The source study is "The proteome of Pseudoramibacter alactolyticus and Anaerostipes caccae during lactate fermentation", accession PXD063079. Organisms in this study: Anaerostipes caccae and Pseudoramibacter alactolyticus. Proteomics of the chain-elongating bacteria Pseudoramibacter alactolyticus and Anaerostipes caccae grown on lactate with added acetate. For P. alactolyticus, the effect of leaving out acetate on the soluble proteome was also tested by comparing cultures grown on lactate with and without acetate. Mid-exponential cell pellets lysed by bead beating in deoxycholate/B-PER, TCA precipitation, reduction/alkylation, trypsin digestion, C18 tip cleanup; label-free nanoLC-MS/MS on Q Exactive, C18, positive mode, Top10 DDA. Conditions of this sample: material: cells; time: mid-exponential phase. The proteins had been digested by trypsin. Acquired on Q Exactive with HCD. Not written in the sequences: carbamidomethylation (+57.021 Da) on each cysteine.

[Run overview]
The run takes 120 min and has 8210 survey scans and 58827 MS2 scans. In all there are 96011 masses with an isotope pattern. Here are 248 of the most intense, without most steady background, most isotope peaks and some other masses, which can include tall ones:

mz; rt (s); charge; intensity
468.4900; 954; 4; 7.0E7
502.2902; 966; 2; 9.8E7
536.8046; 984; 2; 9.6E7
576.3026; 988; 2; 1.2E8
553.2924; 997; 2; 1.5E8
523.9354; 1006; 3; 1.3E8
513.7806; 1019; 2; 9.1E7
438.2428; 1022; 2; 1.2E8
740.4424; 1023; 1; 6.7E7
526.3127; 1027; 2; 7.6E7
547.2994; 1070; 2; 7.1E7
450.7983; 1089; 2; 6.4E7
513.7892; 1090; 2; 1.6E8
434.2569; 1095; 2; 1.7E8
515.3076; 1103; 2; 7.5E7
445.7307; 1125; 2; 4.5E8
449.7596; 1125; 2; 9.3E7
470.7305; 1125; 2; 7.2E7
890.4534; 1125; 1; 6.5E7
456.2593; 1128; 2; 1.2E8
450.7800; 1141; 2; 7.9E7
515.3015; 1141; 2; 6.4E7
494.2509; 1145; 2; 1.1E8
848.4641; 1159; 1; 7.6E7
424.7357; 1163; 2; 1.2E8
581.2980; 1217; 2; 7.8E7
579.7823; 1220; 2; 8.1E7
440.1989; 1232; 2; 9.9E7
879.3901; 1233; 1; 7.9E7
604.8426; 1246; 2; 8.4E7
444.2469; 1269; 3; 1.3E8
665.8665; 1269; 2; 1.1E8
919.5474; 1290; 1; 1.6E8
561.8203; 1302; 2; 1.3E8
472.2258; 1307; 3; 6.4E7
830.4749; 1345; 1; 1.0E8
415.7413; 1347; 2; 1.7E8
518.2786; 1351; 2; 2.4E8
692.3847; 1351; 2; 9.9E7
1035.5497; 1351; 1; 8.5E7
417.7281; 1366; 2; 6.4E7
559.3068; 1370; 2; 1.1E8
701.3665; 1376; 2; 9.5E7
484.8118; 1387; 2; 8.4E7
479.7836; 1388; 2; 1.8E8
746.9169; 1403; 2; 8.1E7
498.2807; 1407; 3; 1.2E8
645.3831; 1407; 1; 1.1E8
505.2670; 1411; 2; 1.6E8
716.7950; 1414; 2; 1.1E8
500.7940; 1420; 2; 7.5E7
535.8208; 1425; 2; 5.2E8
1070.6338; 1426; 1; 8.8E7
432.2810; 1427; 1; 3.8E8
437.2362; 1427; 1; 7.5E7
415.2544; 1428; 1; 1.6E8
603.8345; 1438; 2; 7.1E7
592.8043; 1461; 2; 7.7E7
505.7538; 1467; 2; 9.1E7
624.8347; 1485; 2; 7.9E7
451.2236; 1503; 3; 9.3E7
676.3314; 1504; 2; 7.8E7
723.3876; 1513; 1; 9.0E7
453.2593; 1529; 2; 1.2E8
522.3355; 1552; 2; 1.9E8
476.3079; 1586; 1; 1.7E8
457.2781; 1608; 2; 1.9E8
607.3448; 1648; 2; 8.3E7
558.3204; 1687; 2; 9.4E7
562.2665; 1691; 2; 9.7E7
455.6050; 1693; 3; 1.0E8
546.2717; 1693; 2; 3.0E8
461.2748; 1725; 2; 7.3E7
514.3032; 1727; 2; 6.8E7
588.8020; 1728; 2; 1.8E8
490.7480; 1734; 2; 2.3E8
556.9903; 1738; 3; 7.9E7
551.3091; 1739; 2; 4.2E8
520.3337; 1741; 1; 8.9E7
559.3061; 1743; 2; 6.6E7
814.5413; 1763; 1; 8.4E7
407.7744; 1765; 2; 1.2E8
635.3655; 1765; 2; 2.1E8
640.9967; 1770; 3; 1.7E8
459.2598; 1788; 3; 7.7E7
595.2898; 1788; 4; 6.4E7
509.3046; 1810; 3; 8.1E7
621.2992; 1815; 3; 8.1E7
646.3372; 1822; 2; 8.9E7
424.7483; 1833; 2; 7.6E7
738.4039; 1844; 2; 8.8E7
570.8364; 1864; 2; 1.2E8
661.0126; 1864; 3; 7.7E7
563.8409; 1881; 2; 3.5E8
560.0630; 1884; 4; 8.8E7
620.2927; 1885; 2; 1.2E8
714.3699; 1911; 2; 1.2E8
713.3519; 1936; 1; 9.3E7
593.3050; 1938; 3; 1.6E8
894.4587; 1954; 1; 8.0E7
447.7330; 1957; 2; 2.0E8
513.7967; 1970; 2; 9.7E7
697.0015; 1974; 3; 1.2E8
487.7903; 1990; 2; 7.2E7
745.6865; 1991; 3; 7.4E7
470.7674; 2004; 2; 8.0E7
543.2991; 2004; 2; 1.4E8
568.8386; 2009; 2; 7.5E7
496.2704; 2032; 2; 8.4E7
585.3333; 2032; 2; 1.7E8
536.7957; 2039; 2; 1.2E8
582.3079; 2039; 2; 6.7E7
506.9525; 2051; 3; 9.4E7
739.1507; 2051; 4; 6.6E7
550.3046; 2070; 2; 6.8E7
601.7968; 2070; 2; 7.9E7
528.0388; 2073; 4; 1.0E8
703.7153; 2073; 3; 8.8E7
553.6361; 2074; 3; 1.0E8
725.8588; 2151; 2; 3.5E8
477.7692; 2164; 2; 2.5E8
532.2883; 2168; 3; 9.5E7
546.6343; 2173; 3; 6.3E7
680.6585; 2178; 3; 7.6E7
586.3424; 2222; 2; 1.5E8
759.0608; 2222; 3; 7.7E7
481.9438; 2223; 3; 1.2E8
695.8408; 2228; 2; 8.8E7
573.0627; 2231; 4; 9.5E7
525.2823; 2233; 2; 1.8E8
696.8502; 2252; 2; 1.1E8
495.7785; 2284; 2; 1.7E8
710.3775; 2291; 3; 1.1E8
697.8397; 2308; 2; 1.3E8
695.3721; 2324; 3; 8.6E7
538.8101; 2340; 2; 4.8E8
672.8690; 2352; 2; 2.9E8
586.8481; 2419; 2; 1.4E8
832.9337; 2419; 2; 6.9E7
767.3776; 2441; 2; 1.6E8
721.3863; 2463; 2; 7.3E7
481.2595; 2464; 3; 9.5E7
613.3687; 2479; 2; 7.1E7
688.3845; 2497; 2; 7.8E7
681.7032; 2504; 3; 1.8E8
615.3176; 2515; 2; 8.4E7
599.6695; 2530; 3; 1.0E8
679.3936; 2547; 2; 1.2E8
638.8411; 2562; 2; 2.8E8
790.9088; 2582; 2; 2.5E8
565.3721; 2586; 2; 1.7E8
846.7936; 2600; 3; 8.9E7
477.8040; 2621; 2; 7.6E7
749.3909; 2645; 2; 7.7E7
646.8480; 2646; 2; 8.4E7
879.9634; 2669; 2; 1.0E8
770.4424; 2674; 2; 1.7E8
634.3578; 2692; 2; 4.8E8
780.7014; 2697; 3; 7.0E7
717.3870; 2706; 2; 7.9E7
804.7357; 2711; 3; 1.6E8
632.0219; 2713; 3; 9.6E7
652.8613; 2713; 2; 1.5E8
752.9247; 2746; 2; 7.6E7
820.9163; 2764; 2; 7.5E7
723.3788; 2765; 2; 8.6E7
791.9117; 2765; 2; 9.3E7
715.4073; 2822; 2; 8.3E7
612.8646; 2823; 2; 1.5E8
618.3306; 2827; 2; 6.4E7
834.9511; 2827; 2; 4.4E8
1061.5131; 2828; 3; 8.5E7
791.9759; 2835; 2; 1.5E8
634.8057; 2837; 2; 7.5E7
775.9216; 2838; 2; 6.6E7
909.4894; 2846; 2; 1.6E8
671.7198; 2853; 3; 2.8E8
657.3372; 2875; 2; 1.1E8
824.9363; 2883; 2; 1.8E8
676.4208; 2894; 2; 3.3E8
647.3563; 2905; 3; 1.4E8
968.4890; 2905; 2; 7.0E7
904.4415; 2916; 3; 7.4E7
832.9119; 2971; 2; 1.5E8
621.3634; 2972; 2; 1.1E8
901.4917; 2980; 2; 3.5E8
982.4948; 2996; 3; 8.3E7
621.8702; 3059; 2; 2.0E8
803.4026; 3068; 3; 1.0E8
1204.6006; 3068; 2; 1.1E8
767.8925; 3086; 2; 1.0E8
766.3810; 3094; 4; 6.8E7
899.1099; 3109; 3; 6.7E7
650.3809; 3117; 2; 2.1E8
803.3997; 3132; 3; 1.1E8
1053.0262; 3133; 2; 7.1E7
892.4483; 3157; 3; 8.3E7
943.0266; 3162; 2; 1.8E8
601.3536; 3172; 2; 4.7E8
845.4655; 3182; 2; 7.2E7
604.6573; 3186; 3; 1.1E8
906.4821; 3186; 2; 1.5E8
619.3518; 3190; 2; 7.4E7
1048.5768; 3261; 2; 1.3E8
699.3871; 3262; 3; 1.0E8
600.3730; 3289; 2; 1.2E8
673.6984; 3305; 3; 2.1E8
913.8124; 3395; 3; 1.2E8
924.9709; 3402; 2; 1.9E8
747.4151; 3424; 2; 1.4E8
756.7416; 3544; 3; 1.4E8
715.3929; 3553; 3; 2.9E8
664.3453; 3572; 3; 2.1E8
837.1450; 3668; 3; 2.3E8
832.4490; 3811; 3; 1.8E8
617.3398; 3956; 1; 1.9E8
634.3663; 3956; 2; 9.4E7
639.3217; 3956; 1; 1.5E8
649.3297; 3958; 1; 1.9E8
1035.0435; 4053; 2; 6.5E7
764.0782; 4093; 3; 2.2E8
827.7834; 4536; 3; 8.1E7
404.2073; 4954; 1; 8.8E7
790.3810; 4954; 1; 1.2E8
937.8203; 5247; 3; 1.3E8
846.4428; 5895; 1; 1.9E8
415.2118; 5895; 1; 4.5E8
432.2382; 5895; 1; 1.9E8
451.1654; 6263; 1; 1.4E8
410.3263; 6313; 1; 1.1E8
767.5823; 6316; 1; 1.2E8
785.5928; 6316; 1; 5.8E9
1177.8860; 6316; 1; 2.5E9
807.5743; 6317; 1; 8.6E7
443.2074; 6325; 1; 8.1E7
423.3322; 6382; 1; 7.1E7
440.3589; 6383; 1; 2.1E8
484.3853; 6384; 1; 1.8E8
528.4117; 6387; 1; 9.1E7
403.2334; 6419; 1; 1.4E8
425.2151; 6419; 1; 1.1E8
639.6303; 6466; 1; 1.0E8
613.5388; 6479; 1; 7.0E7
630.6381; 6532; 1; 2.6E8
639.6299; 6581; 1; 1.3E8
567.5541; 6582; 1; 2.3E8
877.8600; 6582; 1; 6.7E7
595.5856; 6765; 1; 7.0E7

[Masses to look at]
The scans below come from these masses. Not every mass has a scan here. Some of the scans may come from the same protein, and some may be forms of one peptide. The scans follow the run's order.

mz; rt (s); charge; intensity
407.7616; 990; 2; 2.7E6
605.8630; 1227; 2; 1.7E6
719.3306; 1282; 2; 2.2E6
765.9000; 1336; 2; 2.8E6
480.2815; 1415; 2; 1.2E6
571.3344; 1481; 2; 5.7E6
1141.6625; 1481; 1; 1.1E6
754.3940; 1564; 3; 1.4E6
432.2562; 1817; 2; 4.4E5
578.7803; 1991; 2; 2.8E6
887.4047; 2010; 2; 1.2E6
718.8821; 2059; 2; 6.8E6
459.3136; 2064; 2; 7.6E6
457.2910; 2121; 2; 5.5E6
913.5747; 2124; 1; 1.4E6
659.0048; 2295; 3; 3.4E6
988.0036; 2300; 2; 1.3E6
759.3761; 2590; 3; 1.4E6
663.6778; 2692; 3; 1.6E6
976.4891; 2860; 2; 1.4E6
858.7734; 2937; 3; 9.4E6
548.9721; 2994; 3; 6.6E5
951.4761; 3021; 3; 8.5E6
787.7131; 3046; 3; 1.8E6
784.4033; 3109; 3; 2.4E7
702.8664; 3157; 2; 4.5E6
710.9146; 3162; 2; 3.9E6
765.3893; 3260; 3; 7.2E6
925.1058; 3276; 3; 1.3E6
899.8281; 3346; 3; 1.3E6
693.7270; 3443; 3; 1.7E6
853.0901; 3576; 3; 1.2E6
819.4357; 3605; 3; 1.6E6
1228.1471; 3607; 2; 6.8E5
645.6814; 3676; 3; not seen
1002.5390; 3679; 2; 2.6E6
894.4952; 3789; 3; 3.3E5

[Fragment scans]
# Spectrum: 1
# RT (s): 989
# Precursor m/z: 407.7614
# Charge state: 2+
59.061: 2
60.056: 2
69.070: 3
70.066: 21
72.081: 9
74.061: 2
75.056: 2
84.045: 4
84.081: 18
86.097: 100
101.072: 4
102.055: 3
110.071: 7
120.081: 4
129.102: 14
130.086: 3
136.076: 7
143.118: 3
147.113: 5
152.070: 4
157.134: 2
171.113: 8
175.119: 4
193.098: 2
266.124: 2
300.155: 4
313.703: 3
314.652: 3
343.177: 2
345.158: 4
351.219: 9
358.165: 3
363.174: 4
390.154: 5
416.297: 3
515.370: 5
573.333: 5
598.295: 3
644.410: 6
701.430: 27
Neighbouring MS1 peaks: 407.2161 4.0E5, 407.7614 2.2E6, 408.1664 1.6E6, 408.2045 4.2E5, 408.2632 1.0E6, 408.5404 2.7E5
Ranked matches:
1) IGEVLRK	fairly high
Assignments: 72.081 immonium V, 84.045 immonium E-H2O, 84.081 immonium K-NH3, 86.097 immonium L/I, 102.055 immonium E, 129.102 y_1-H2O, 130.086 y_1-NH3, 143.118 a_2, 147.113 y_1, 171.113 b_2, 300.155 b_3, 313.703 y_5-H2O++, 351.219 y_6++, 416.297 y_3, 515.370 y_4, 644.410 y_5, 701.430 y_6

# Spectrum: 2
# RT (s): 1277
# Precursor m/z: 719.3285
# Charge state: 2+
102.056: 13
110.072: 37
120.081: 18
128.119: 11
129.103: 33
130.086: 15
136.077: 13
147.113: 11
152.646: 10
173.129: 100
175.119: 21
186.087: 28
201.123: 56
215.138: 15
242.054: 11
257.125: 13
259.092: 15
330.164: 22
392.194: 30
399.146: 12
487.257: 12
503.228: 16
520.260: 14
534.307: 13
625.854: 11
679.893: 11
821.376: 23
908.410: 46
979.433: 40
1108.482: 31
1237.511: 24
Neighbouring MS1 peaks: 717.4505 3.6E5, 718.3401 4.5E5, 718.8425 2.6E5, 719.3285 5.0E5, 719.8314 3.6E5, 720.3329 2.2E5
Ranked matches:
1) SLEEASDSVQNMK	high
Assignments: 102.056 immonium E, 129.103 y_1-H2O, 130.086 y_1-NH3, 147.113 y_1, 173.129 a_2, 201.123 b_2, 259.092 EE internal, 330.164 b_3, 392.194 y_3, 503.228 y_4-NH3, 520.260 y_4, 821.376 y_7, 908.410 y_8, 979.433 y_9, 1108.482 y_10

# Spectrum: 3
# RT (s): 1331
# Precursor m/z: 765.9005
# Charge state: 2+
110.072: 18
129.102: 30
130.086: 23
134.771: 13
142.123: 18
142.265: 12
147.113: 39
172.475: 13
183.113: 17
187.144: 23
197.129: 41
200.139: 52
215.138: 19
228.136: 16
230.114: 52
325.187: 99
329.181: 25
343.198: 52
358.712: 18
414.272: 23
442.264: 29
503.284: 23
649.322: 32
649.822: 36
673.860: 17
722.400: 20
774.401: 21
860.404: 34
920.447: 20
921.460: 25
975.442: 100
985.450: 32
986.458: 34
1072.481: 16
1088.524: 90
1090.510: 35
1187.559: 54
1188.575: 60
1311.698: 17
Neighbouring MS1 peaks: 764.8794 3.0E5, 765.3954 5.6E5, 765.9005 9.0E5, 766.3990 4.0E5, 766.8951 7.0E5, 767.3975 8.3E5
Ranked matches:
1) ITQVIDNQDNLEK with an M+1 precursor	high
Assignments: 129.102 y_1-H2O, 130.086 y_1-NH3, 147.113 y_1, 187.144 a_2, 197.129 b_2-H2O, 200.139 QV-CO internal, 215.138 b_2, 228.136 QV internal, 230.114 TQ internal, 325.187 b_3-H2O, 329.181 TQV internal, 343.198 b_3, 414.272 a_4, 442.264 b_4, 503.284 y_4, 649.322 y_11-H2O++, 649.822 y_11-NH3++, 860.404 y_7, 975.442 y_8, 1088.524 y_9

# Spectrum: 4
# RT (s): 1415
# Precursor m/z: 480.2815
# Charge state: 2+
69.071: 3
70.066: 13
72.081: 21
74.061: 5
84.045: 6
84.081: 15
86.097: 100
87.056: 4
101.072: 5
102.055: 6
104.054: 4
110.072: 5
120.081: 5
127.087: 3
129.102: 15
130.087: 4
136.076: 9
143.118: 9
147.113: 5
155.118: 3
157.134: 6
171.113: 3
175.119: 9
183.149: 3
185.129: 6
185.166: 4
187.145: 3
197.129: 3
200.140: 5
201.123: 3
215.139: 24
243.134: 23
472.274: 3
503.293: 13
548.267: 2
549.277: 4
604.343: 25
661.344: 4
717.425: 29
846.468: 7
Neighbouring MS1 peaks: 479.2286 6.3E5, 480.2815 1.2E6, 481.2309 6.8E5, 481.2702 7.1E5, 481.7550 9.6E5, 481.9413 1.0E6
Ranked matches:
1) IEITGGTIR	high
Assignments: 74.061 immonium T, 84.045 immonium E-H2O, 86.097 immonium L/I, 102.055 immonium E, 175.119 y_1, 215.139 a_2, 243.134 b_2, 503.293 y_5, 604.343 y_6, 717.425 y_7, 846.468 y_8

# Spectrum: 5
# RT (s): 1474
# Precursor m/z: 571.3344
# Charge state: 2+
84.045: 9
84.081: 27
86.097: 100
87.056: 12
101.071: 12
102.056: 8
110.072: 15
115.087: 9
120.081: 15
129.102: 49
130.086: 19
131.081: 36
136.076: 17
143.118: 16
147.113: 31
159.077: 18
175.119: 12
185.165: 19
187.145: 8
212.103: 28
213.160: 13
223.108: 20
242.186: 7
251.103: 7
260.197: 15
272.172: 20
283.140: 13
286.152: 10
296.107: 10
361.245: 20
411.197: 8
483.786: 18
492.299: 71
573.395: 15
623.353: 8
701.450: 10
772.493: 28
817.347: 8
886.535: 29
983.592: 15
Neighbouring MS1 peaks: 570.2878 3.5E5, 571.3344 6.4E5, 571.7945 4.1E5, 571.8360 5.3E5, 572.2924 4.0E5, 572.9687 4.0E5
Ranked matches:
1) SAPNAQLVTIK	high
Assignments: 84.045 immonium Q-NH3, 84.081 immonium K-NH3, 86.097 immonium L/I, 87.056 immonium N, 101.071 immonium Q, 129.102 y_1-H2O, 130.086 y_1-NH3, 131.081 a_2, 147.113 y_1, 159.077 b_2, 185.165 LV-CO internal, 212.103 PN internal, 213.160 LV internal, 242.186 y_2-H2O, 260.197 y_2, 283.140 APN internal, 361.245 y_3, 411.197 PNAQ internal, 483.786 y_9-NH3++, 492.299 y_9++, 573.395 y_5, 623.353 PNAQLV internal, 701.450 y_6, 772.493 y_7, 886.535 y_8, 983.592 y_9

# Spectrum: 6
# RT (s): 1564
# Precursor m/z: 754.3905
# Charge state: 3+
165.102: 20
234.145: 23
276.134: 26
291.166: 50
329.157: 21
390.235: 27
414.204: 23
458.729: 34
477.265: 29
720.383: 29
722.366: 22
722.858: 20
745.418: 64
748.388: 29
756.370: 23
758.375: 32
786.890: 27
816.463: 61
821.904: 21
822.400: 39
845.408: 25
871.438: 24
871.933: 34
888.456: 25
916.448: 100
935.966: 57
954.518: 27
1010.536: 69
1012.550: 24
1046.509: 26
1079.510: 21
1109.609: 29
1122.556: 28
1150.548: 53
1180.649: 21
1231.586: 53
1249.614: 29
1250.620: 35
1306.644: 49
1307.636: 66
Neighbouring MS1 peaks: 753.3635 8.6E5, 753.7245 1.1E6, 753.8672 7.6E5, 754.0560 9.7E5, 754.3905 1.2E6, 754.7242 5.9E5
Ranked matches:
1) RGDIGSTSAAYAVGHAGAVQVGSK with an M+2 precursor	high
Assignments: 234.145 y_2, 291.166 y_3, 329.157 b_3, 390.235 y_4, 414.204 b_9-H2O++, 458.729 b_10++, 477.265 y_10++, 745.418 y_8, 756.370 b_8-H2O, 816.463 y_9, 821.904 b_18++, 822.400 b_18++ isotope, 845.408 b_9, 871.438 b_19++, 871.933 y_19-H2O++, 888.456 a_10, 916.448 b_10, 1010.536 y_11, 1079.510 b_11, 1109.609 y_12, 1122.556 a_12, 1150.548 b_12, 1180.649 y_13, 1249.614 b_13, 1250.620 b_13 isotope, 1306.644 b_14, 1307.636 b_14 isotope

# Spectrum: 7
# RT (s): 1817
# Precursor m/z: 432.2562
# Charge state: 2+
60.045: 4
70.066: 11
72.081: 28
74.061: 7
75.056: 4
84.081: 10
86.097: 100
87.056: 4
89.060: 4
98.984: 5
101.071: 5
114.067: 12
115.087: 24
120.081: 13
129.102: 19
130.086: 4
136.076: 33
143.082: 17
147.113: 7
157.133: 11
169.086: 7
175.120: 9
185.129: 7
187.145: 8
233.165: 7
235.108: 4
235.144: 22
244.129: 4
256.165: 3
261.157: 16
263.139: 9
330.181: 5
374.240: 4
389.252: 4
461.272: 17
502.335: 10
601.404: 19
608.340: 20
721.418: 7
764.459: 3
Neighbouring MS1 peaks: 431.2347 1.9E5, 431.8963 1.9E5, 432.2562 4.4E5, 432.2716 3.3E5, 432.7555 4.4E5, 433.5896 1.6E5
Ranked matches:
1) AALFSLNK	fairly high
Assignments: 60.045 immonium S, 84.081 immonium K-NH3, 86.097 immonium L/I, 87.056 immonium N, 115.087 a_2, 120.081 immonium F, 129.102 y_1-H2O, 130.086 y_1-NH3, 143.082 b_2, 147.113 y_1, 157.133 AL-CO internal, 185.129 AL internal, 235.108 FS internal, 244.129 y_2-NH3, 256.165 b_3, 261.157 y_2, 374.240 y_3, 461.272 y_4, 608.340 y_5, 721.418 y_6

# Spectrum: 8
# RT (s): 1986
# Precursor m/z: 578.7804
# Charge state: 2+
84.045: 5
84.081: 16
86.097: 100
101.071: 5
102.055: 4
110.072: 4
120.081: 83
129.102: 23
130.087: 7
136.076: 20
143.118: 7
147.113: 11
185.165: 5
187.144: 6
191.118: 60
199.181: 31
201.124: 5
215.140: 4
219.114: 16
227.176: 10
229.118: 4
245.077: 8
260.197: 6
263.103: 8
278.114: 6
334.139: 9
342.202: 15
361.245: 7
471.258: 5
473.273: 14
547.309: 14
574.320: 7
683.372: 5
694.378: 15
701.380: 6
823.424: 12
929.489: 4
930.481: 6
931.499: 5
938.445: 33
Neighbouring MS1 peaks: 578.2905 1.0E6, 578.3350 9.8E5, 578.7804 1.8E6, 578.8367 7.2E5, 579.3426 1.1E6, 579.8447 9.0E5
Ranked matches:
1) AFDEFGETLK	high
Assignments: 84.045 immonium E-H2O, 84.081 immonium K-NH3, 86.097 immonium L/I, 102.055 immonium E, 120.081 immonium F, 129.102 y_1-H2O, 130.087 y_1-NH3, 147.113 y_1, 187.144 TL-CO internal, 191.118 a_2, 215.140 TL internal, 219.114 b_2, 245.077 DE internal, 260.197 y_2, 263.103 FD internal, 334.139 b_3, 361.245 y_3, 547.309 y_5, 694.378 y_6, 823.424 y_7, 938.445 y_8

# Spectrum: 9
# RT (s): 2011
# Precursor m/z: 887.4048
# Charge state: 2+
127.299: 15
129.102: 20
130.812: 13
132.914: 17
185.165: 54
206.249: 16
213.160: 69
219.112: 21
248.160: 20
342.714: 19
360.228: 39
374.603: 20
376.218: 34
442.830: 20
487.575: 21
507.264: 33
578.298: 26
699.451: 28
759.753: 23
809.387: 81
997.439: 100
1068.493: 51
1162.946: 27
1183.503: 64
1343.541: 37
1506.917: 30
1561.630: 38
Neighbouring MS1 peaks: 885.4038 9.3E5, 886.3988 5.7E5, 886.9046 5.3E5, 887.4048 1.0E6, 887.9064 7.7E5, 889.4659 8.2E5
Ranked matches:
1) IVFACDAGMGSSAMGATK	high
Assignments: 129.102 y_1-H2O, 185.165 a_2, 213.160 b_2, 219.112 FA internal, 248.160 y_2, 360.228 b_3, 376.218 y_4, 507.264 y_5, 578.298 y_6, 809.387 y_9, 997.439 y_11, 1068.493 y_12, 1183.503 y_13, 1343.541 y_14, 1561.630 y_16

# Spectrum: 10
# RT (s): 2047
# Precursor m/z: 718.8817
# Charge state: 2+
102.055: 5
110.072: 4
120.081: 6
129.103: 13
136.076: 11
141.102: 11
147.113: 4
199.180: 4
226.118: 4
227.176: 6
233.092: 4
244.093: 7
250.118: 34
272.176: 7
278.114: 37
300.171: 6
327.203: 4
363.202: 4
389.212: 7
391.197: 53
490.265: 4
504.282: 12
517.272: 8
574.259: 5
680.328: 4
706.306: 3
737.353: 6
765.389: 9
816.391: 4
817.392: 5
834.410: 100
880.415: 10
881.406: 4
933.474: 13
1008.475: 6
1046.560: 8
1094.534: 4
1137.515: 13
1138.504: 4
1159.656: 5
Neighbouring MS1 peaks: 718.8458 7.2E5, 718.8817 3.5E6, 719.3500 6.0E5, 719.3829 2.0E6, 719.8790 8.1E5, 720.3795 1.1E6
Ranked matches:
1) NYILVPGYGAQGGK	high
Assignments: 129.103 y_1-H2O, 136.076 immonium Y, 147.113 y_1, 199.180 IL-CO internal, 227.176 IL internal, 250.118 a_2, 278.114 b_2, 363.202 a_3, 389.212 y_4, 391.197 b_3, 504.282 b_4, 517.272 y_6, 574.259 PGYGAQ internal, 680.328 y_7, 737.353 y_8, 817.392 y_9-NH3, 834.410 y_9, 933.474 y_10, 1046.560 y_11, 1159.656 y_12

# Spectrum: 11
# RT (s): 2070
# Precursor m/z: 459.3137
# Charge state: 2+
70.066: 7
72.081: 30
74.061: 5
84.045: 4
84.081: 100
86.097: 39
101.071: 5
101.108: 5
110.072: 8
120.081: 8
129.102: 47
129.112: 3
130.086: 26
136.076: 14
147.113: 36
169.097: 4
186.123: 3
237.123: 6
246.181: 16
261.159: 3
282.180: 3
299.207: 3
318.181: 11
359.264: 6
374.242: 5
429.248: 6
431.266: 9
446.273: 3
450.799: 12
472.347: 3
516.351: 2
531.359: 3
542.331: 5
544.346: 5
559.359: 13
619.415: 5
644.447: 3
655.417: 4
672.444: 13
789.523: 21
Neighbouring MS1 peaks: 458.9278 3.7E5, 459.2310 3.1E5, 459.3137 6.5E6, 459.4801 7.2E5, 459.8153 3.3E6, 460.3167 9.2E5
Ranked matches:
1) KGLFILVK	high
Assignments: 72.081 immonium V, 84.081 immonium K-NH3, 86.097 immonium L/I, 101.108 a_1, 120.081 immonium F, 129.102 y_1-H2O, 130.086 y_1-NH3, 147.113 y_1, 169.097 b_2-NH3, 186.123 b_2, 246.181 y_2, 261.159 LF internal, 282.180 b_3-NH3, 299.207 b_3, 318.181 GLF internal, 359.264 y_3, 374.242 LFI internal, 429.248 b_4-NH3, 431.266 GLFI internal, 446.273 b_4, 450.799 precursor-NH3++, 472.347 y_4, 542.331 b_5-NH3, 559.359 b_5, 619.415 y_5, 644.447 a_6, 655.417 b_6-NH3, 672.444 b_6, 789.523 y_7

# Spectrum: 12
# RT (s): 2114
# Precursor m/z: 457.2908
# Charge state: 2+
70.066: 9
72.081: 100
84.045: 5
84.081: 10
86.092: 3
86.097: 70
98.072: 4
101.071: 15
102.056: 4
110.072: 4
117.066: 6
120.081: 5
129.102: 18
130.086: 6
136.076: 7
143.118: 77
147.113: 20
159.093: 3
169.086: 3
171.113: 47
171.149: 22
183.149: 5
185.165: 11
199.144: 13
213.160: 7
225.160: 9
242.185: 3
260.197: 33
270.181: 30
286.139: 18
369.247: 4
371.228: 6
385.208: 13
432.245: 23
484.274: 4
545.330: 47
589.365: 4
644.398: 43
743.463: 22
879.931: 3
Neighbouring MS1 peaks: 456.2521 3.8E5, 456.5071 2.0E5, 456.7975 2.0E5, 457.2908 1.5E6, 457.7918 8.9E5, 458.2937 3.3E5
Ranked matches:
1) GLVVIGDIK	high
Assignments: 72.081 immonium V, 84.081 immonium K-NH3, 86.097 immonium L/I, 129.102 y_1-H2O, 130.086 y_1-NH3, 143.118 a_2, 147.113 y_1, 171.113 b_2, 171.149 VV-CO internal, 185.165 LV-CO internal, 199.144 VV internal, 213.160 LV internal, 242.185 a_3, 260.197 y_2, 270.181 b_3, 286.139 IGD internal, 369.247 b_4, 385.208 VIGD internal, 432.245 y_4, 545.330 y_5, 644.398 y_6, 743.463 y_7

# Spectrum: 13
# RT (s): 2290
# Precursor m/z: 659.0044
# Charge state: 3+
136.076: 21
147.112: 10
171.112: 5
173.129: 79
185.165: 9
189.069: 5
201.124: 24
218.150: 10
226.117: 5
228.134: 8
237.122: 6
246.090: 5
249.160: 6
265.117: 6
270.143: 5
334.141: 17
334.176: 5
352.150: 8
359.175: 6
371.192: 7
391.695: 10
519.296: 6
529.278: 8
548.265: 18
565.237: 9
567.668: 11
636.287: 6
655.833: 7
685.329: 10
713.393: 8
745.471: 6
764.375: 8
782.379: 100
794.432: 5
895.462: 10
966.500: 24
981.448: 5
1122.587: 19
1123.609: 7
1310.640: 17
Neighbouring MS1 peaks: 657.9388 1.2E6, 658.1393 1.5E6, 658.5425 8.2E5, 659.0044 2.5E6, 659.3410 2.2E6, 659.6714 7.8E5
Ranked matches:
1) TVSTYLGMGVAIPHGTGDAK	high
Assignments: 136.076 immonium Y, 147.112 y_1, 171.112 LG internal, 173.129 a_2, 189.069 GM internal, 201.124 b_2, 218.150 y_2, 228.134 GVA internal, 237.122 y_5-H2O++, 246.090 GMG internal, 265.117 TY internal, 270.143 b_3-H2O, 334.141 STY-H2O internal, 334.176 YLG internal, 352.150 STY internal, 359.175 LGMG internal, 371.192 b_4-H2O, 391.695 y_8++, 548.265 y_6, 565.237 PHGTGD internal, 655.833 y_14++, 685.329 y_7, 764.375 y_8-H2O, 782.379 y_8, 895.462 y_9, 966.500 y_10, 1122.587 y_12, 1310.640 y_14

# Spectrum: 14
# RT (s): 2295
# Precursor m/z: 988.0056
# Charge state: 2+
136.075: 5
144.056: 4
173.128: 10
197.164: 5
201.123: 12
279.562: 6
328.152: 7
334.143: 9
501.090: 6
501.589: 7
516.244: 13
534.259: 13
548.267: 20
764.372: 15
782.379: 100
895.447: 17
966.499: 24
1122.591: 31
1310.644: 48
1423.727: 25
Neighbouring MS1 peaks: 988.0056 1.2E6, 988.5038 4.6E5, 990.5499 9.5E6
Same neutral mass as scan 13, in a different charge state and at about the same time. Recurring here: that scan's b_2, y_6, y_8, y_9, y_10, y_12 and y_14.
Ranked matches:
1) TVSTYLGMGVAIPHGTGDAK	fairly high
Assignments: 136.075 immonium Y, 173.128 a_2, 201.123 b_2, 534.259 b_5-H2O, 548.267 y_6, 764.372 y_8-H2O, 782.379 y_8, 895.447 y_9, 966.499 y_10, 1122.591 y_12, 1310.644 y_14, 1423.727 y_15

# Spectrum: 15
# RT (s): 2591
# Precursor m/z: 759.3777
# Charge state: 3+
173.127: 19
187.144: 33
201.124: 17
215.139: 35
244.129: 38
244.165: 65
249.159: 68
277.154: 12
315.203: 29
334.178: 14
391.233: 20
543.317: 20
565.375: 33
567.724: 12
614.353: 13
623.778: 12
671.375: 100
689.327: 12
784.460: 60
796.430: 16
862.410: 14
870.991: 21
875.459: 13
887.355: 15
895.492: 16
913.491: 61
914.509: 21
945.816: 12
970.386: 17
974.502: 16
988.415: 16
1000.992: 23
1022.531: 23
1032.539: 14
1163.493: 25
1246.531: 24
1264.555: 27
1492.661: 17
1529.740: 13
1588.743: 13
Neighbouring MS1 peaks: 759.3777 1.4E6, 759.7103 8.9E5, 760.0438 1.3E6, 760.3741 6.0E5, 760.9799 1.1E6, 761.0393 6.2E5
Ranked matches:
1) IYGYLHDN(+0.98)GETVELGALDAPK	fairly high
Assignments: 173.127 TV-CO internal, 201.124 TV internal, 244.165 y_2, 249.159 a_2, 277.154 b_2, 315.203 y_3, 334.178 b_3, 543.317 y_5, 614.353 y_6, 623.778 b_11-H2O++, 671.375 y_7, 784.460 y_8, 862.410 b_7, 895.492 y_9-H2O, 913.491 y_9, 1163.493 b_10, 1246.531 b_11-H2O, 1264.555 b_11, 1492.661 b_13, 1529.740 y_15, 1588.743 b_14-NH3

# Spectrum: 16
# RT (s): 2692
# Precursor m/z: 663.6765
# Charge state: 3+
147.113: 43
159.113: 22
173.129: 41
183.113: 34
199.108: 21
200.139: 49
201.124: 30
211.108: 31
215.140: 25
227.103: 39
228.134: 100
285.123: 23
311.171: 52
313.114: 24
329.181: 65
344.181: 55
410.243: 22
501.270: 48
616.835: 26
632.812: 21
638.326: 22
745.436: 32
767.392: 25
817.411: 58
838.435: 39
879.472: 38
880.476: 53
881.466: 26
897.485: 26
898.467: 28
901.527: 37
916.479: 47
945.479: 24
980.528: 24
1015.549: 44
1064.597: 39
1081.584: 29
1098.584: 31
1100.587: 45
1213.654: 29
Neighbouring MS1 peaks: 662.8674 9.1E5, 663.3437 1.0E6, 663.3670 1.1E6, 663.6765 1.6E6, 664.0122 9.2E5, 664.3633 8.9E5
Ranked matches:
1) NLGAFGDAGAVVVNDEQLAK with an M+1 precursor	fairly high
Assignments: 147.113 y_1, 200.139 a_2, 201.124 y_2-NH3, 211.108 b_2-NH3, 228.134 b_2, 817.411 y_7, 898.467 y_8-H2O, 916.479 y_8, 1015.549 y_9

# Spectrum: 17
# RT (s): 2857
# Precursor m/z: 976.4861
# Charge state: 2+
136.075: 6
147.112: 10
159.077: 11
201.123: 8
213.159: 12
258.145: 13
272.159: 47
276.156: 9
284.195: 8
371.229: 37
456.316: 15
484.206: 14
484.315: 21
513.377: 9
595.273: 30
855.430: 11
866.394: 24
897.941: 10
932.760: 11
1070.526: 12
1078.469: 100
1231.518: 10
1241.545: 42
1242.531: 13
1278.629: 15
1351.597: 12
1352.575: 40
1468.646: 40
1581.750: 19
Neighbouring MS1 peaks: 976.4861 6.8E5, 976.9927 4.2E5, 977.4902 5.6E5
Ranked matches:
1) TGIVLVQYPDGVDFGDEK	high
Assignments: 136.075 immonium Y, 147.112 y_1, 159.077 b_2, 213.159 IV internal, 258.145 y_2-H2O, 272.159 b_3, 276.156 y_2, 371.229 b_4, 456.316 a_5, 484.206 PDGVD internal, 484.315 b_5, 595.273 y_5, 866.394 y_8, 1078.469 y_10, 1241.545 y_11, 1351.597 y_12-H2O, 1352.575 y_12-NH3, 1468.646 y_13, 1581.750 y_14

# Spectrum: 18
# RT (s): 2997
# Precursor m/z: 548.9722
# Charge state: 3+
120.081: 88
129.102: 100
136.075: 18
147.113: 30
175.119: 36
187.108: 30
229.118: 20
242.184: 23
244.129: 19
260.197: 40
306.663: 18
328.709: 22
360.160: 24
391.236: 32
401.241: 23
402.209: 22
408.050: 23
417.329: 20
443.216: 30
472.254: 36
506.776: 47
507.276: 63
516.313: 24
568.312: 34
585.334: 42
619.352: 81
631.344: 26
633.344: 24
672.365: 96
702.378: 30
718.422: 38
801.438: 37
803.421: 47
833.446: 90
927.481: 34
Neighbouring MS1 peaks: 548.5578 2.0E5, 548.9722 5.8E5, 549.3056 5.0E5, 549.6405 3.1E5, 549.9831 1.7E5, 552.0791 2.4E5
Ranked matches:
1) LKTAGNVQDVLDMLK	high
Assignments: 129.102 y_1-H2O, 147.113 y_1, 242.184 b_2, 260.197 y_2, 360.160 LDM internal, 391.236 y_3, 443.216 DVLD internal, 472.254 y_8-H2O++, 568.312 b_6-NH3, 585.334 b_6, 619.352 y_5, 718.422 y_6, 833.446 y_7, 927.481 b_9

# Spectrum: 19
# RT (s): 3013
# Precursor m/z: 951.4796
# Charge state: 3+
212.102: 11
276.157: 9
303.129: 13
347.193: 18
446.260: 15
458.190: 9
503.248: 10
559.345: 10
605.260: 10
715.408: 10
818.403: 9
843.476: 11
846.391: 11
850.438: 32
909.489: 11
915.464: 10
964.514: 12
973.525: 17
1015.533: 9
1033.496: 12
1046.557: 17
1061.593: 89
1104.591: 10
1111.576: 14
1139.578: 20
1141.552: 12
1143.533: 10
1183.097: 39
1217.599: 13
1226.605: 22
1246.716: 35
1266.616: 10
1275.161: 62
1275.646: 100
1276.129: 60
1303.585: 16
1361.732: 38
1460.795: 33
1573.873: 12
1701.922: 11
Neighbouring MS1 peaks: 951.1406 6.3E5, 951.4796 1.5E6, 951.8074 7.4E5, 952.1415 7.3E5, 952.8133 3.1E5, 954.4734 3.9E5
Ranked matches:
1) TSNPSSGEFQDQLVDGKPLYELVAEK with an M+1 precursor	high
Assignments: 212.102 NP internal, 276.157 y_2, 303.129 b_3, 347.193 y_3, 446.260 y_4, 458.190 PSSGE internal, 503.248 PLYE internal, 559.345 y_5, 605.260 PSSGEF internal, 964.514 y_17-NH3++, 1046.557 y_18++, 1061.593 y_9, 1139.578 y_20++, 1183.097 y_21++, 1217.599 y_22-H2O++, 1226.605 y_22++, 1246.716 y_11, 1266.616 y_23-NH3++, 1275.161 y_23++, 1361.732 y_12, 1460.795 y_13, 1573.873 y_14, 1701.922 y_15

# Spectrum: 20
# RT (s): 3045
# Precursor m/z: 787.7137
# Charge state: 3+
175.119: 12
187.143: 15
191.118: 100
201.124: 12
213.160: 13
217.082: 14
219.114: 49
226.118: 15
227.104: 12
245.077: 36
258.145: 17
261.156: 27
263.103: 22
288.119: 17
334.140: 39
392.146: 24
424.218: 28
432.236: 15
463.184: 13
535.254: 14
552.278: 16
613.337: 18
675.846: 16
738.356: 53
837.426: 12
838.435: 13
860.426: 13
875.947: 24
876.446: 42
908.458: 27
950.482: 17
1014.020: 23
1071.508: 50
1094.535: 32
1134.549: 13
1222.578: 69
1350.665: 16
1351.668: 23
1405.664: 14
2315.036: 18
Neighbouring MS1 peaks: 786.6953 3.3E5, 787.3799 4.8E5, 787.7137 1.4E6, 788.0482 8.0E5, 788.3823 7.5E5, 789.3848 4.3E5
Ranked matches:
1) AFDEFGETLKGAGEAVWQYNK with an M+1 precursor	high
Assignments: 191.118 a_2, 217.082 DE-CO internal, 219.114 b_2, 245.077 DE internal, 261.156 y_2, 263.103 FD internal, 288.119 GET internal, 334.140 b_3, 392.146 FDE internal, 424.218 y_3, 463.184 b_4, 535.254 y_4-NH3, 552.278 y_4, 675.846 y_12++, 738.356 y_5, 837.426 y_6, 838.435 y_15-H2O++, 875.947 y_16++, 876.446 y_16++ isotope, 908.458 y_7, 1071.508 y_19++, 1094.535 y_9, 1222.578 y_11, 1350.665 y_12, 1351.668 y_12 isotope

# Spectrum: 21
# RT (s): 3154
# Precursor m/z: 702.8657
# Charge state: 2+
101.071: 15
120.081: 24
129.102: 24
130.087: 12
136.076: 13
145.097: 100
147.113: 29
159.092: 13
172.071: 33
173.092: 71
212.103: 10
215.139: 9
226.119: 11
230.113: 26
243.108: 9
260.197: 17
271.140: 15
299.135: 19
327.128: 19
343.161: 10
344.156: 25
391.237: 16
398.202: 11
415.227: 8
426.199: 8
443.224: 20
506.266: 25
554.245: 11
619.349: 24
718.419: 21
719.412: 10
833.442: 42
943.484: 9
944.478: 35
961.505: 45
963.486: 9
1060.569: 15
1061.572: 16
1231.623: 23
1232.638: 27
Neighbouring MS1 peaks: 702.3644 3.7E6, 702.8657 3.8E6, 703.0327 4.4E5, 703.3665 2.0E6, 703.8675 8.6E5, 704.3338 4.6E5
Ranked matches:
1) TAGNVQDVLDMLK with an M+1 precursor	high
Assignments: 101.071 immonium Q, 129.102 y_1-H2O, 130.087 y_1-NH3, 145.097 a_2, 147.113 y_1, 172.071 GN internal, 173.092 b_2, 212.103 b_3-H2O, 230.113 b_3, 243.108 AGN internal, 260.197 y_2, 271.140 GNV internal, 327.128 b_4-NH3, 343.161 VQD internal, 344.156 b_4, 391.237 y_3, 415.227 a_5, 426.199 b_5-NH3, 443.224 b_5, 506.266 y_4, 619.349 y_5, 718.419 y_6, 833.442 y_7, 943.484 y_8-H2O, 944.478 y_8-NH3, 961.505 y_8, 1060.569 y_9, 1061.572 y_9 isotope, 1231.623 y_11

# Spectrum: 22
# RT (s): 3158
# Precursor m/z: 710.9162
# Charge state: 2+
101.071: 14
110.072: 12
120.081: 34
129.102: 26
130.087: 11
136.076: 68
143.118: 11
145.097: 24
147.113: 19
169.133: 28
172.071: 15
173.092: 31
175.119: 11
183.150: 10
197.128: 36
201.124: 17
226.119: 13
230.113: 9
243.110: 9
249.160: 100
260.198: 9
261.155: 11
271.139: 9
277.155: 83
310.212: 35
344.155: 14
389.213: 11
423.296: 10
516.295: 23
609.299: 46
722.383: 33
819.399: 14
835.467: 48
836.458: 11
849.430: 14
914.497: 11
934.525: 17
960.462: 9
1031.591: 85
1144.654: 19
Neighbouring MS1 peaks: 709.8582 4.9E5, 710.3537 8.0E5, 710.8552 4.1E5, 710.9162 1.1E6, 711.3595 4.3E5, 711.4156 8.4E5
Ranked matches:
1) YILPVLIGYQGGK	high
Assignments: 101.071 immonium Q, 129.102 y_1-H2O, 130.087 y_1-NH3, 136.076 immonium Y, 147.113 y_1, 169.133 PV-CO internal, 197.128 PV internal, 243.110 QGG internal, 249.160 a_2, 261.155 y_3, 277.155 b_2, 310.212 LPV internal, 389.213 y_4, 423.296 ILPV internal, 516.295 y_10++, 609.299 y_6, 722.383 y_7, 835.467 y_8, 934.525 y_9, 1031.591 y_10

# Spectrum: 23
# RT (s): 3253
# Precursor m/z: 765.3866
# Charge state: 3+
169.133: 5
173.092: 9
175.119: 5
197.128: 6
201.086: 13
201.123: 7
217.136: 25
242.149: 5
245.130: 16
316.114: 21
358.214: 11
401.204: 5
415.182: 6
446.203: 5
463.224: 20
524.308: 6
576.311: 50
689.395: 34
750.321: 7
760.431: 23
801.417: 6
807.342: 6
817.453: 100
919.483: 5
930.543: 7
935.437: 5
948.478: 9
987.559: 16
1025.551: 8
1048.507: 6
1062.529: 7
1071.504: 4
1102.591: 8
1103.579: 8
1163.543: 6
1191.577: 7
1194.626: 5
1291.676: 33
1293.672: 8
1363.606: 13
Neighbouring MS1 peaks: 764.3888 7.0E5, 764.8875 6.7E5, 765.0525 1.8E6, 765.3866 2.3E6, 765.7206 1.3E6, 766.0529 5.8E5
Ranked matches:
1) AEDLKPFFNEDGLGAIINSSR with an M+1 precursor	high
Assignments: 173.092 a_2, 175.119 y_1, 201.086 b_2, 242.149 LGA internal, 245.130 PF internal, 316.114 b_3, 401.204 b_7++, 415.182 EDGL internal, 446.203 y_4-NH3, 463.224 y_4, 576.311 y_5, 689.395 y_6, 760.431 y_7, 801.417 b_7, 817.453 y_8, 930.543 y_9, 948.478 b_8, 987.559 y_10, 1062.529 b_9, 1102.591 y_11, 1191.577 b_10, 1363.606 b_12

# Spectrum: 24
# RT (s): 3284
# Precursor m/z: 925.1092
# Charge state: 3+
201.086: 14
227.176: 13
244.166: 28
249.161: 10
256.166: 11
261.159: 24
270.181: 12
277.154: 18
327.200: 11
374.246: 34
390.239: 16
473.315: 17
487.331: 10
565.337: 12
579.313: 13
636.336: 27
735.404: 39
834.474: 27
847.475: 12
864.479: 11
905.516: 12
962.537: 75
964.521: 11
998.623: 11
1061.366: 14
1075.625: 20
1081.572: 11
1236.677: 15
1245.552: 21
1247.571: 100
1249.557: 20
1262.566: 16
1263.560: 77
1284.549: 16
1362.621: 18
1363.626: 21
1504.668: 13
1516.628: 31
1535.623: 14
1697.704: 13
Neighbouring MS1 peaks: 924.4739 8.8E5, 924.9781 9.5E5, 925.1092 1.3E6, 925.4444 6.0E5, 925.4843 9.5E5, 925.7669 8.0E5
Ranked matches:
1) VAVWGESHMGDDYSYIGAVVGATYPK with an M+1 precursor	fairly high
Assignments: 244.166 y_2, 256.166 VVG internal, 270.181 b_3, 579.313 y_5, 636.336 y_6, 735.404 y_7, 834.474 y_8, 905.516 y_9, 962.537 y_10, 1075.625 y_11, 1284.549 b_12, 1516.628 b_14-H2O, 1697.704 b_15

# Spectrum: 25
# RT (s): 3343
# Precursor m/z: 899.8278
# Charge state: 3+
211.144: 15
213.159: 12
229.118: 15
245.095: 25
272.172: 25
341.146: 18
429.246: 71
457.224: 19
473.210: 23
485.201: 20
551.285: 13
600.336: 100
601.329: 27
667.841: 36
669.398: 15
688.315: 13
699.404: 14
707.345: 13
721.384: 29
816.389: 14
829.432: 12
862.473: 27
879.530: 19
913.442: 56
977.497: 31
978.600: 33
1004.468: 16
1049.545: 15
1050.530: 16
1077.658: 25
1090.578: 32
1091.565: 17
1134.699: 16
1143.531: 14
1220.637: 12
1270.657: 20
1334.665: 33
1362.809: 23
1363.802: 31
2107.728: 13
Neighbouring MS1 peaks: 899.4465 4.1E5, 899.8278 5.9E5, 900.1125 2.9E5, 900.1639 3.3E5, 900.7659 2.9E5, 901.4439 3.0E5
Ranked matches:
1) IKQLDAPIVVGLDPM(+15.99)LDYVPDQIK with an M+1 precursor	medium
2) IKQLDAPIVVGLDP(+15.99)MLDYVPDQIK with an M+1 precursor	very low
The doubt is over which residue is modified.
Assignments (first sequence): 211.144 PI internal, 213.159 IV internal, 229.118 LD internal, 245.095 PM(+15.99) internal, 341.146 PDQ internal, 473.210 LDPM(+15.99) internal, 600.336 y_5, 667.841 y_11++, 669.398 b_6, 699.404 y_6, 862.473 y_7, 879.530 b_8, 977.497 y_8, 978.600 b_9, 1077.658 b_10, 1090.578 y_9, 1134.699 b_11, 1334.665 y_11, 1362.809 b_13, 1363.802 b_13 isotope

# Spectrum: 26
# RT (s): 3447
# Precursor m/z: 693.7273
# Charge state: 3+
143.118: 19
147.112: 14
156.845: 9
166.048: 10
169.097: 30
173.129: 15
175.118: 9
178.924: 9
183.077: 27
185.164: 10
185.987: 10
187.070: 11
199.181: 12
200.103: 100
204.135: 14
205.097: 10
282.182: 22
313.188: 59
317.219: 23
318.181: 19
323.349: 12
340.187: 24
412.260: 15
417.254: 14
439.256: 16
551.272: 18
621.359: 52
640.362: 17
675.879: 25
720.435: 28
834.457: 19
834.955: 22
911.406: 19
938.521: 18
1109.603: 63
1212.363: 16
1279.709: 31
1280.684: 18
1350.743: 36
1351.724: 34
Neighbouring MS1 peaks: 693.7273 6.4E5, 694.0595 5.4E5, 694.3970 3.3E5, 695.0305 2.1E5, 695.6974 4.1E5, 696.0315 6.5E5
Ranked matches:
1) AQLVFGIAGIGNEHLELLGK	high
Assignments: 147.112 y_1, 183.077 b_2-NH3, 200.103 b_2, 204.135 y_2, 205.097 FG internal, 313.188 b_3, 317.219 y_3, 318.181 FGI internal, 412.260 b_4, 417.254 LVFG internal, 640.362 y_12++, 675.879 y_13++, 834.457 y_16++, 834.955 y_16++ isotope, 938.521 y_8, 1109.603 y_10, 1279.709 y_12, 1350.743 y_13

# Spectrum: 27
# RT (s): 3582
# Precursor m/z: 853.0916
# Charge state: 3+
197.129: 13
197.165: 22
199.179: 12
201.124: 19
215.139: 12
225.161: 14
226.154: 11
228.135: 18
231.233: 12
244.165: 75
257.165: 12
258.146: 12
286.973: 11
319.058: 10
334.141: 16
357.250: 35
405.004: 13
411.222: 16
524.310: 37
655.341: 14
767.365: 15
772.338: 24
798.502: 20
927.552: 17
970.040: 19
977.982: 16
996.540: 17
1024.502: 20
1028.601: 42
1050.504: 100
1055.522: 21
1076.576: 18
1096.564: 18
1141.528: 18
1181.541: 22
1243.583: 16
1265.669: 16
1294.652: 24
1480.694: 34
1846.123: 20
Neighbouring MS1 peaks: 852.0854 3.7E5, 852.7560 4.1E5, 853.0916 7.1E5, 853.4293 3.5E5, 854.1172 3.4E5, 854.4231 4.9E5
Ranked matches:
1) FADFGAYLNDEEGVTEQSILLPK with an M+1 precursor	fairly high
Assignments: 226.154 y_2-H2O, 244.165 y_2, 258.146 GVT internal, 334.141 b_3, 357.250 y_3, 772.338 b_7, 798.502 y_7, 927.552 y_8, 1028.601 y_9

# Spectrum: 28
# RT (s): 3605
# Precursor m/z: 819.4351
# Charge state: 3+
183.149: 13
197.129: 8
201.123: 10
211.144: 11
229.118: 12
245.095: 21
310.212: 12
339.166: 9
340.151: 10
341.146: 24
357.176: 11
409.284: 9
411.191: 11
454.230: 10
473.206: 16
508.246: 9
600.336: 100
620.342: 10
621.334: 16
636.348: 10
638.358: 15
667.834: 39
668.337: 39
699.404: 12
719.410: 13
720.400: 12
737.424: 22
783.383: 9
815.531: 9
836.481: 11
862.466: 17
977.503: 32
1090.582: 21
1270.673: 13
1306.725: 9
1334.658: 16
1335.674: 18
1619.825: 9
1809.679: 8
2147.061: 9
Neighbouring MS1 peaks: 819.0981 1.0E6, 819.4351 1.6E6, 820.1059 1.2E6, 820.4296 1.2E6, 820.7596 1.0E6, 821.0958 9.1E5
Ranked matches:
1) QLDAPIVVGLDPM(+15.99)LDYVPDQIK with an M+1 precursor	medium
2) QLDAPIVVGLDP(+15.99)MLDYVPDQIK with an M+1 precursor	very low
The doubt is over which residue is modified.
Assignments (first sequence): 183.149 PI-CO internal, 197.129 VP internal, 201.123 LD-CO internal, 211.144 PI internal, 229.118 LD internal, 245.095 PM(+15.99) internal, 310.212 PIV internal, 339.166 b_3-H2O, 340.151 b_3-NH3, 341.146 PDQ internal, 357.176 b_3, 409.284 PIVV internal, 411.191 b_4-NH3, 454.230 PDQI internal, 473.206 LDPM(+15.99) internal, 508.246 b_5-NH3, 600.336 y_5, 620.342 b_6-H2O, 621.334 b_6-NH3, 638.358 b_6, 667.834 y_11++, 668.337 y_11++ isotope, 699.404 y_6, 719.410 b_7-H2O, 720.400 b_7-NH3, 737.424 b_7, 836.481 b_8, 862.466 y_7, 977.503 y_8, 1090.582 y_9, 1270.673 y_11-CH4SO, 1334.658 y_11, 1619.825 y_14

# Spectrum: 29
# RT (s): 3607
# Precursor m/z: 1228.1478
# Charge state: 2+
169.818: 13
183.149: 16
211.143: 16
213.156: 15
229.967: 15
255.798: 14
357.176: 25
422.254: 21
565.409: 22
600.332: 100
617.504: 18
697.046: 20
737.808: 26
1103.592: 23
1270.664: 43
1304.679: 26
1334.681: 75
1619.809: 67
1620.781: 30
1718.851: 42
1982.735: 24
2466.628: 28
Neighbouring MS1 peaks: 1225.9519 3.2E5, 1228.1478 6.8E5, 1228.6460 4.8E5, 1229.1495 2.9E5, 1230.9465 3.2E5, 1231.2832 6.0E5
Ranked matches:
1) QLDAPIVVGLDPM(+15.99)LDYVPDQIK	low
Assignments: 183.149 PI-CO internal, 211.143 PI internal, 357.176 b_3, 600.332 y_5, 1103.592 b_11-H2O, 1270.664 y_11-CH4SO, 1334.681 y_11, 1619.809 y_14, 1718.851 y_15

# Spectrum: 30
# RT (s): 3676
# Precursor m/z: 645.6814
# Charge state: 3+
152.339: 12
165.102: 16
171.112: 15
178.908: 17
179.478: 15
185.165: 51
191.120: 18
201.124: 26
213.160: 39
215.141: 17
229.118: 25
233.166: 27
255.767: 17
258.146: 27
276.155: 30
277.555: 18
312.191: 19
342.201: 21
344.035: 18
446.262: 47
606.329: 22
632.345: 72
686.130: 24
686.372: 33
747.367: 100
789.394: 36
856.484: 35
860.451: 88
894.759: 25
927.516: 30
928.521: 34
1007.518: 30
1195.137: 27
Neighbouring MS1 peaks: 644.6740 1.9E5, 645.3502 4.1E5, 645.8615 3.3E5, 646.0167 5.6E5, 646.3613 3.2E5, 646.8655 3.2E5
Ranked matches:
1) VKEITDIGAFLDWGLEK with an M+1 precursor	high
Assignments: 171.112 IG internal, 201.124 DI-CO internal, 215.141 IT internal, 229.118 DI internal, 258.146 y_2-H2O, 276.155 y_2, 446.262 y_4, 632.345 y_5, 686.372 b_6, 747.367 y_6, 856.484 b_8, 860.451 y_7, 927.516 b_9, 928.521 b_9 isotope, 1007.518 y_8

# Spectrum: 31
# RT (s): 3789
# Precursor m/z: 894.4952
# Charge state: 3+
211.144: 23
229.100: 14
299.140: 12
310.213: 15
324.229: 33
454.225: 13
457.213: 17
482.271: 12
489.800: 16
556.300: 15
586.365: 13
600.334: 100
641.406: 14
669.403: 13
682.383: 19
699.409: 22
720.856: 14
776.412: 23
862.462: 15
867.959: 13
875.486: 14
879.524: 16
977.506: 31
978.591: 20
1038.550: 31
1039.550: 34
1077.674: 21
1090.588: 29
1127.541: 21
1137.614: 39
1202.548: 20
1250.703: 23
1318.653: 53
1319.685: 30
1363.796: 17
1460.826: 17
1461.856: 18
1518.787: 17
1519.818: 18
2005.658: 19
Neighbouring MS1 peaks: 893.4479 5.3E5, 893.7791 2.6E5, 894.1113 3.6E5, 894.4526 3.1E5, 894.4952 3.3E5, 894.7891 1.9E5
Ranked matches:
1) IKQLDAPIVVGLDPMLDYVPDQIK with an M+1 precursor	fairly high
Assignments: 310.213 PIV internal, 454.225 PDQI internal, 457.213 LDPM internal, 489.800 b_9++, 600.334 y_5, 669.403 b_6, 682.383 y_6-NH3, 699.409 y_6, 862.462 y_7, 879.524 b_8, 977.506 y_8, 978.591 b_9, 1077.674 b_10, 1090.588 y_9, 1318.653 y_11

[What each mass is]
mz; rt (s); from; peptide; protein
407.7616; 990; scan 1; IGEVLRK; pyrF
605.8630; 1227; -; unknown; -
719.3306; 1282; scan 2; SLEEASDSVQNMK; mtlA
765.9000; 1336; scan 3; ITQVIDNQDNLEK with an M+1 precursor; mtlA
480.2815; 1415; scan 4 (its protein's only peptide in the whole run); IEITGGTIR; S1 RNA binding domain protein (B0MEU5) (rests on one peptide)
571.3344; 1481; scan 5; SAPNAQLVTIK; mtlA
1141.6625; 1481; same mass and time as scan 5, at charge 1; SAPNAQLVTIK; mtlA
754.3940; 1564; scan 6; RGDIGSTSAAYAVGHAGAVQVGSK with an M+2 precursor; pyrF
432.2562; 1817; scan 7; AALFSLNK; Ferritin (E6MHZ8)
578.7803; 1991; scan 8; AFDEFGETLK; pyrF
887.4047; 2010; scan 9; IVFACDAGMGSSAMGATK; mtlA
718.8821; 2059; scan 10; NYILVPGYGAQGGK; pyrF
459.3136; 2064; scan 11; KGLFILVK; pyrF
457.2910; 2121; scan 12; GLVVIGDIK; pyrF
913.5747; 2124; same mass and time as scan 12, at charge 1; GLVVIGDIK; pyrF
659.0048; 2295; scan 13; TVSTYLGMGVAIPHGTGDAK; mtlA
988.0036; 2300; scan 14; TVSTYLGMGVAIPHGTGDAK; mtlA
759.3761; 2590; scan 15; IYGYLHDN(+0.98)GETVELGALDAPK; Ferritin (E6MHZ8)
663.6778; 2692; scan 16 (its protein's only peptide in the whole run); NLGAFGDAGAVVVNDEQLAK with an M+1 precursor; DegT/DnrJ/EryC1/StrS aminotransferase family protein (B0M9A2) (rests on one peptide)
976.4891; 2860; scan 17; TGIVLVQYPDGVDFGDEK; mtlA
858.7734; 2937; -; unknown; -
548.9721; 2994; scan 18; LKTAGNVQDVLDMLK; mtlA
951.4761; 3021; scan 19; TSNPSSGEFQDQLVDGKPLYELVAEK with an M+1 precursor; pyrF
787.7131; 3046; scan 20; AFDEFGETLKGAGEAVWQYNK with an M+1 precursor; pyrF
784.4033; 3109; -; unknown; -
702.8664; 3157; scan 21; TAGNVQDVLDMLK with an M+1 precursor; mtlA
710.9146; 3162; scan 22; YILPVLIGYQGGK; mtlA
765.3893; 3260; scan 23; AEDLKPFFNEDGLGAIINSSR with an M+1 precursor; pyrF
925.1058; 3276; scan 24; VAVWGESHMGDDYSYIGAVVGATYPK with an M+1 precursor; pyrF
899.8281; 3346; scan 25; IKQLDAPIVVGLDPM(+15.99)LDYVPDQIK with an M+1 precursor (site uncertain); pyrF
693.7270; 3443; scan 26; AQLVFGIAGIGNEHLELLGK; mtlA
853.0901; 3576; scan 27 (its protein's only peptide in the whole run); FADFGAYLNDEEGVTEQSILLPK with an M+1 precursor; S1 RNA binding domain protein (B0MEU5) (rests on one peptide)
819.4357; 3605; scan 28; QLDAPIVVGLDPM(+15.99)LDYVPDQIK with an M+1 precursor (site uncertain); pyrF
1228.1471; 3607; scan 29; QLDAPIVVGLDPM(+15.99)LDYVPDQIK (uncertain); pyrF, if the peptide is right
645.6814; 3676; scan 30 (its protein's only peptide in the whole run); VKEITDIGAFLDWGLEK with an M+1 precursor; S1 RNA binding domain protein (B0MEU5) (rests on one peptide)
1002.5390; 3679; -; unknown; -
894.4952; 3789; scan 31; IKQLDAPIVVGLDPMLDYVPDQIK with an M+1 precursor; pyrF

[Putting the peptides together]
- Scans 1, 6, 8, 10, 11, 12, 19, 20, 23, 24, 25, 28 and 31: 12 peptides of Orotidine 5'-phosphate decarboxylase (pyrF, B0MGR1, Anaerostipes caccae). These scans cover residues 9-32, 35-55, 97-129, 162-228 and 233-267 of its 307 residues. Scan 29 may belong here too.
- Scans 2, 3, 5, 9, 13, 14, 17, 18, 21, 22 and 26: 10 peptides of Mannitol-specific phosphotransferase enzyme IIA component (mtlA, B0MBD8, Anaerostipes caccae). These scans cover residues 54-66, 338-350, 366-383, 425-435, 527-546 and 552-617 of its 617 residues.
- Scans 4, 27 and 30: 3 peptides of S1 RNA binding domain protein (ANACAC_02095, B0MEU5, Anaerostipes caccae). These scans cover residues 38-60, 104-120 and 291-299 of its 301 residues.
- Scans 7 and 15: 2 peptides of Ferritin (HMP0721_1703, E6MHZ8, Pseudoramibacter alactolyticus). These scans cover residues 56-76 and 148-155 of its 162 residues.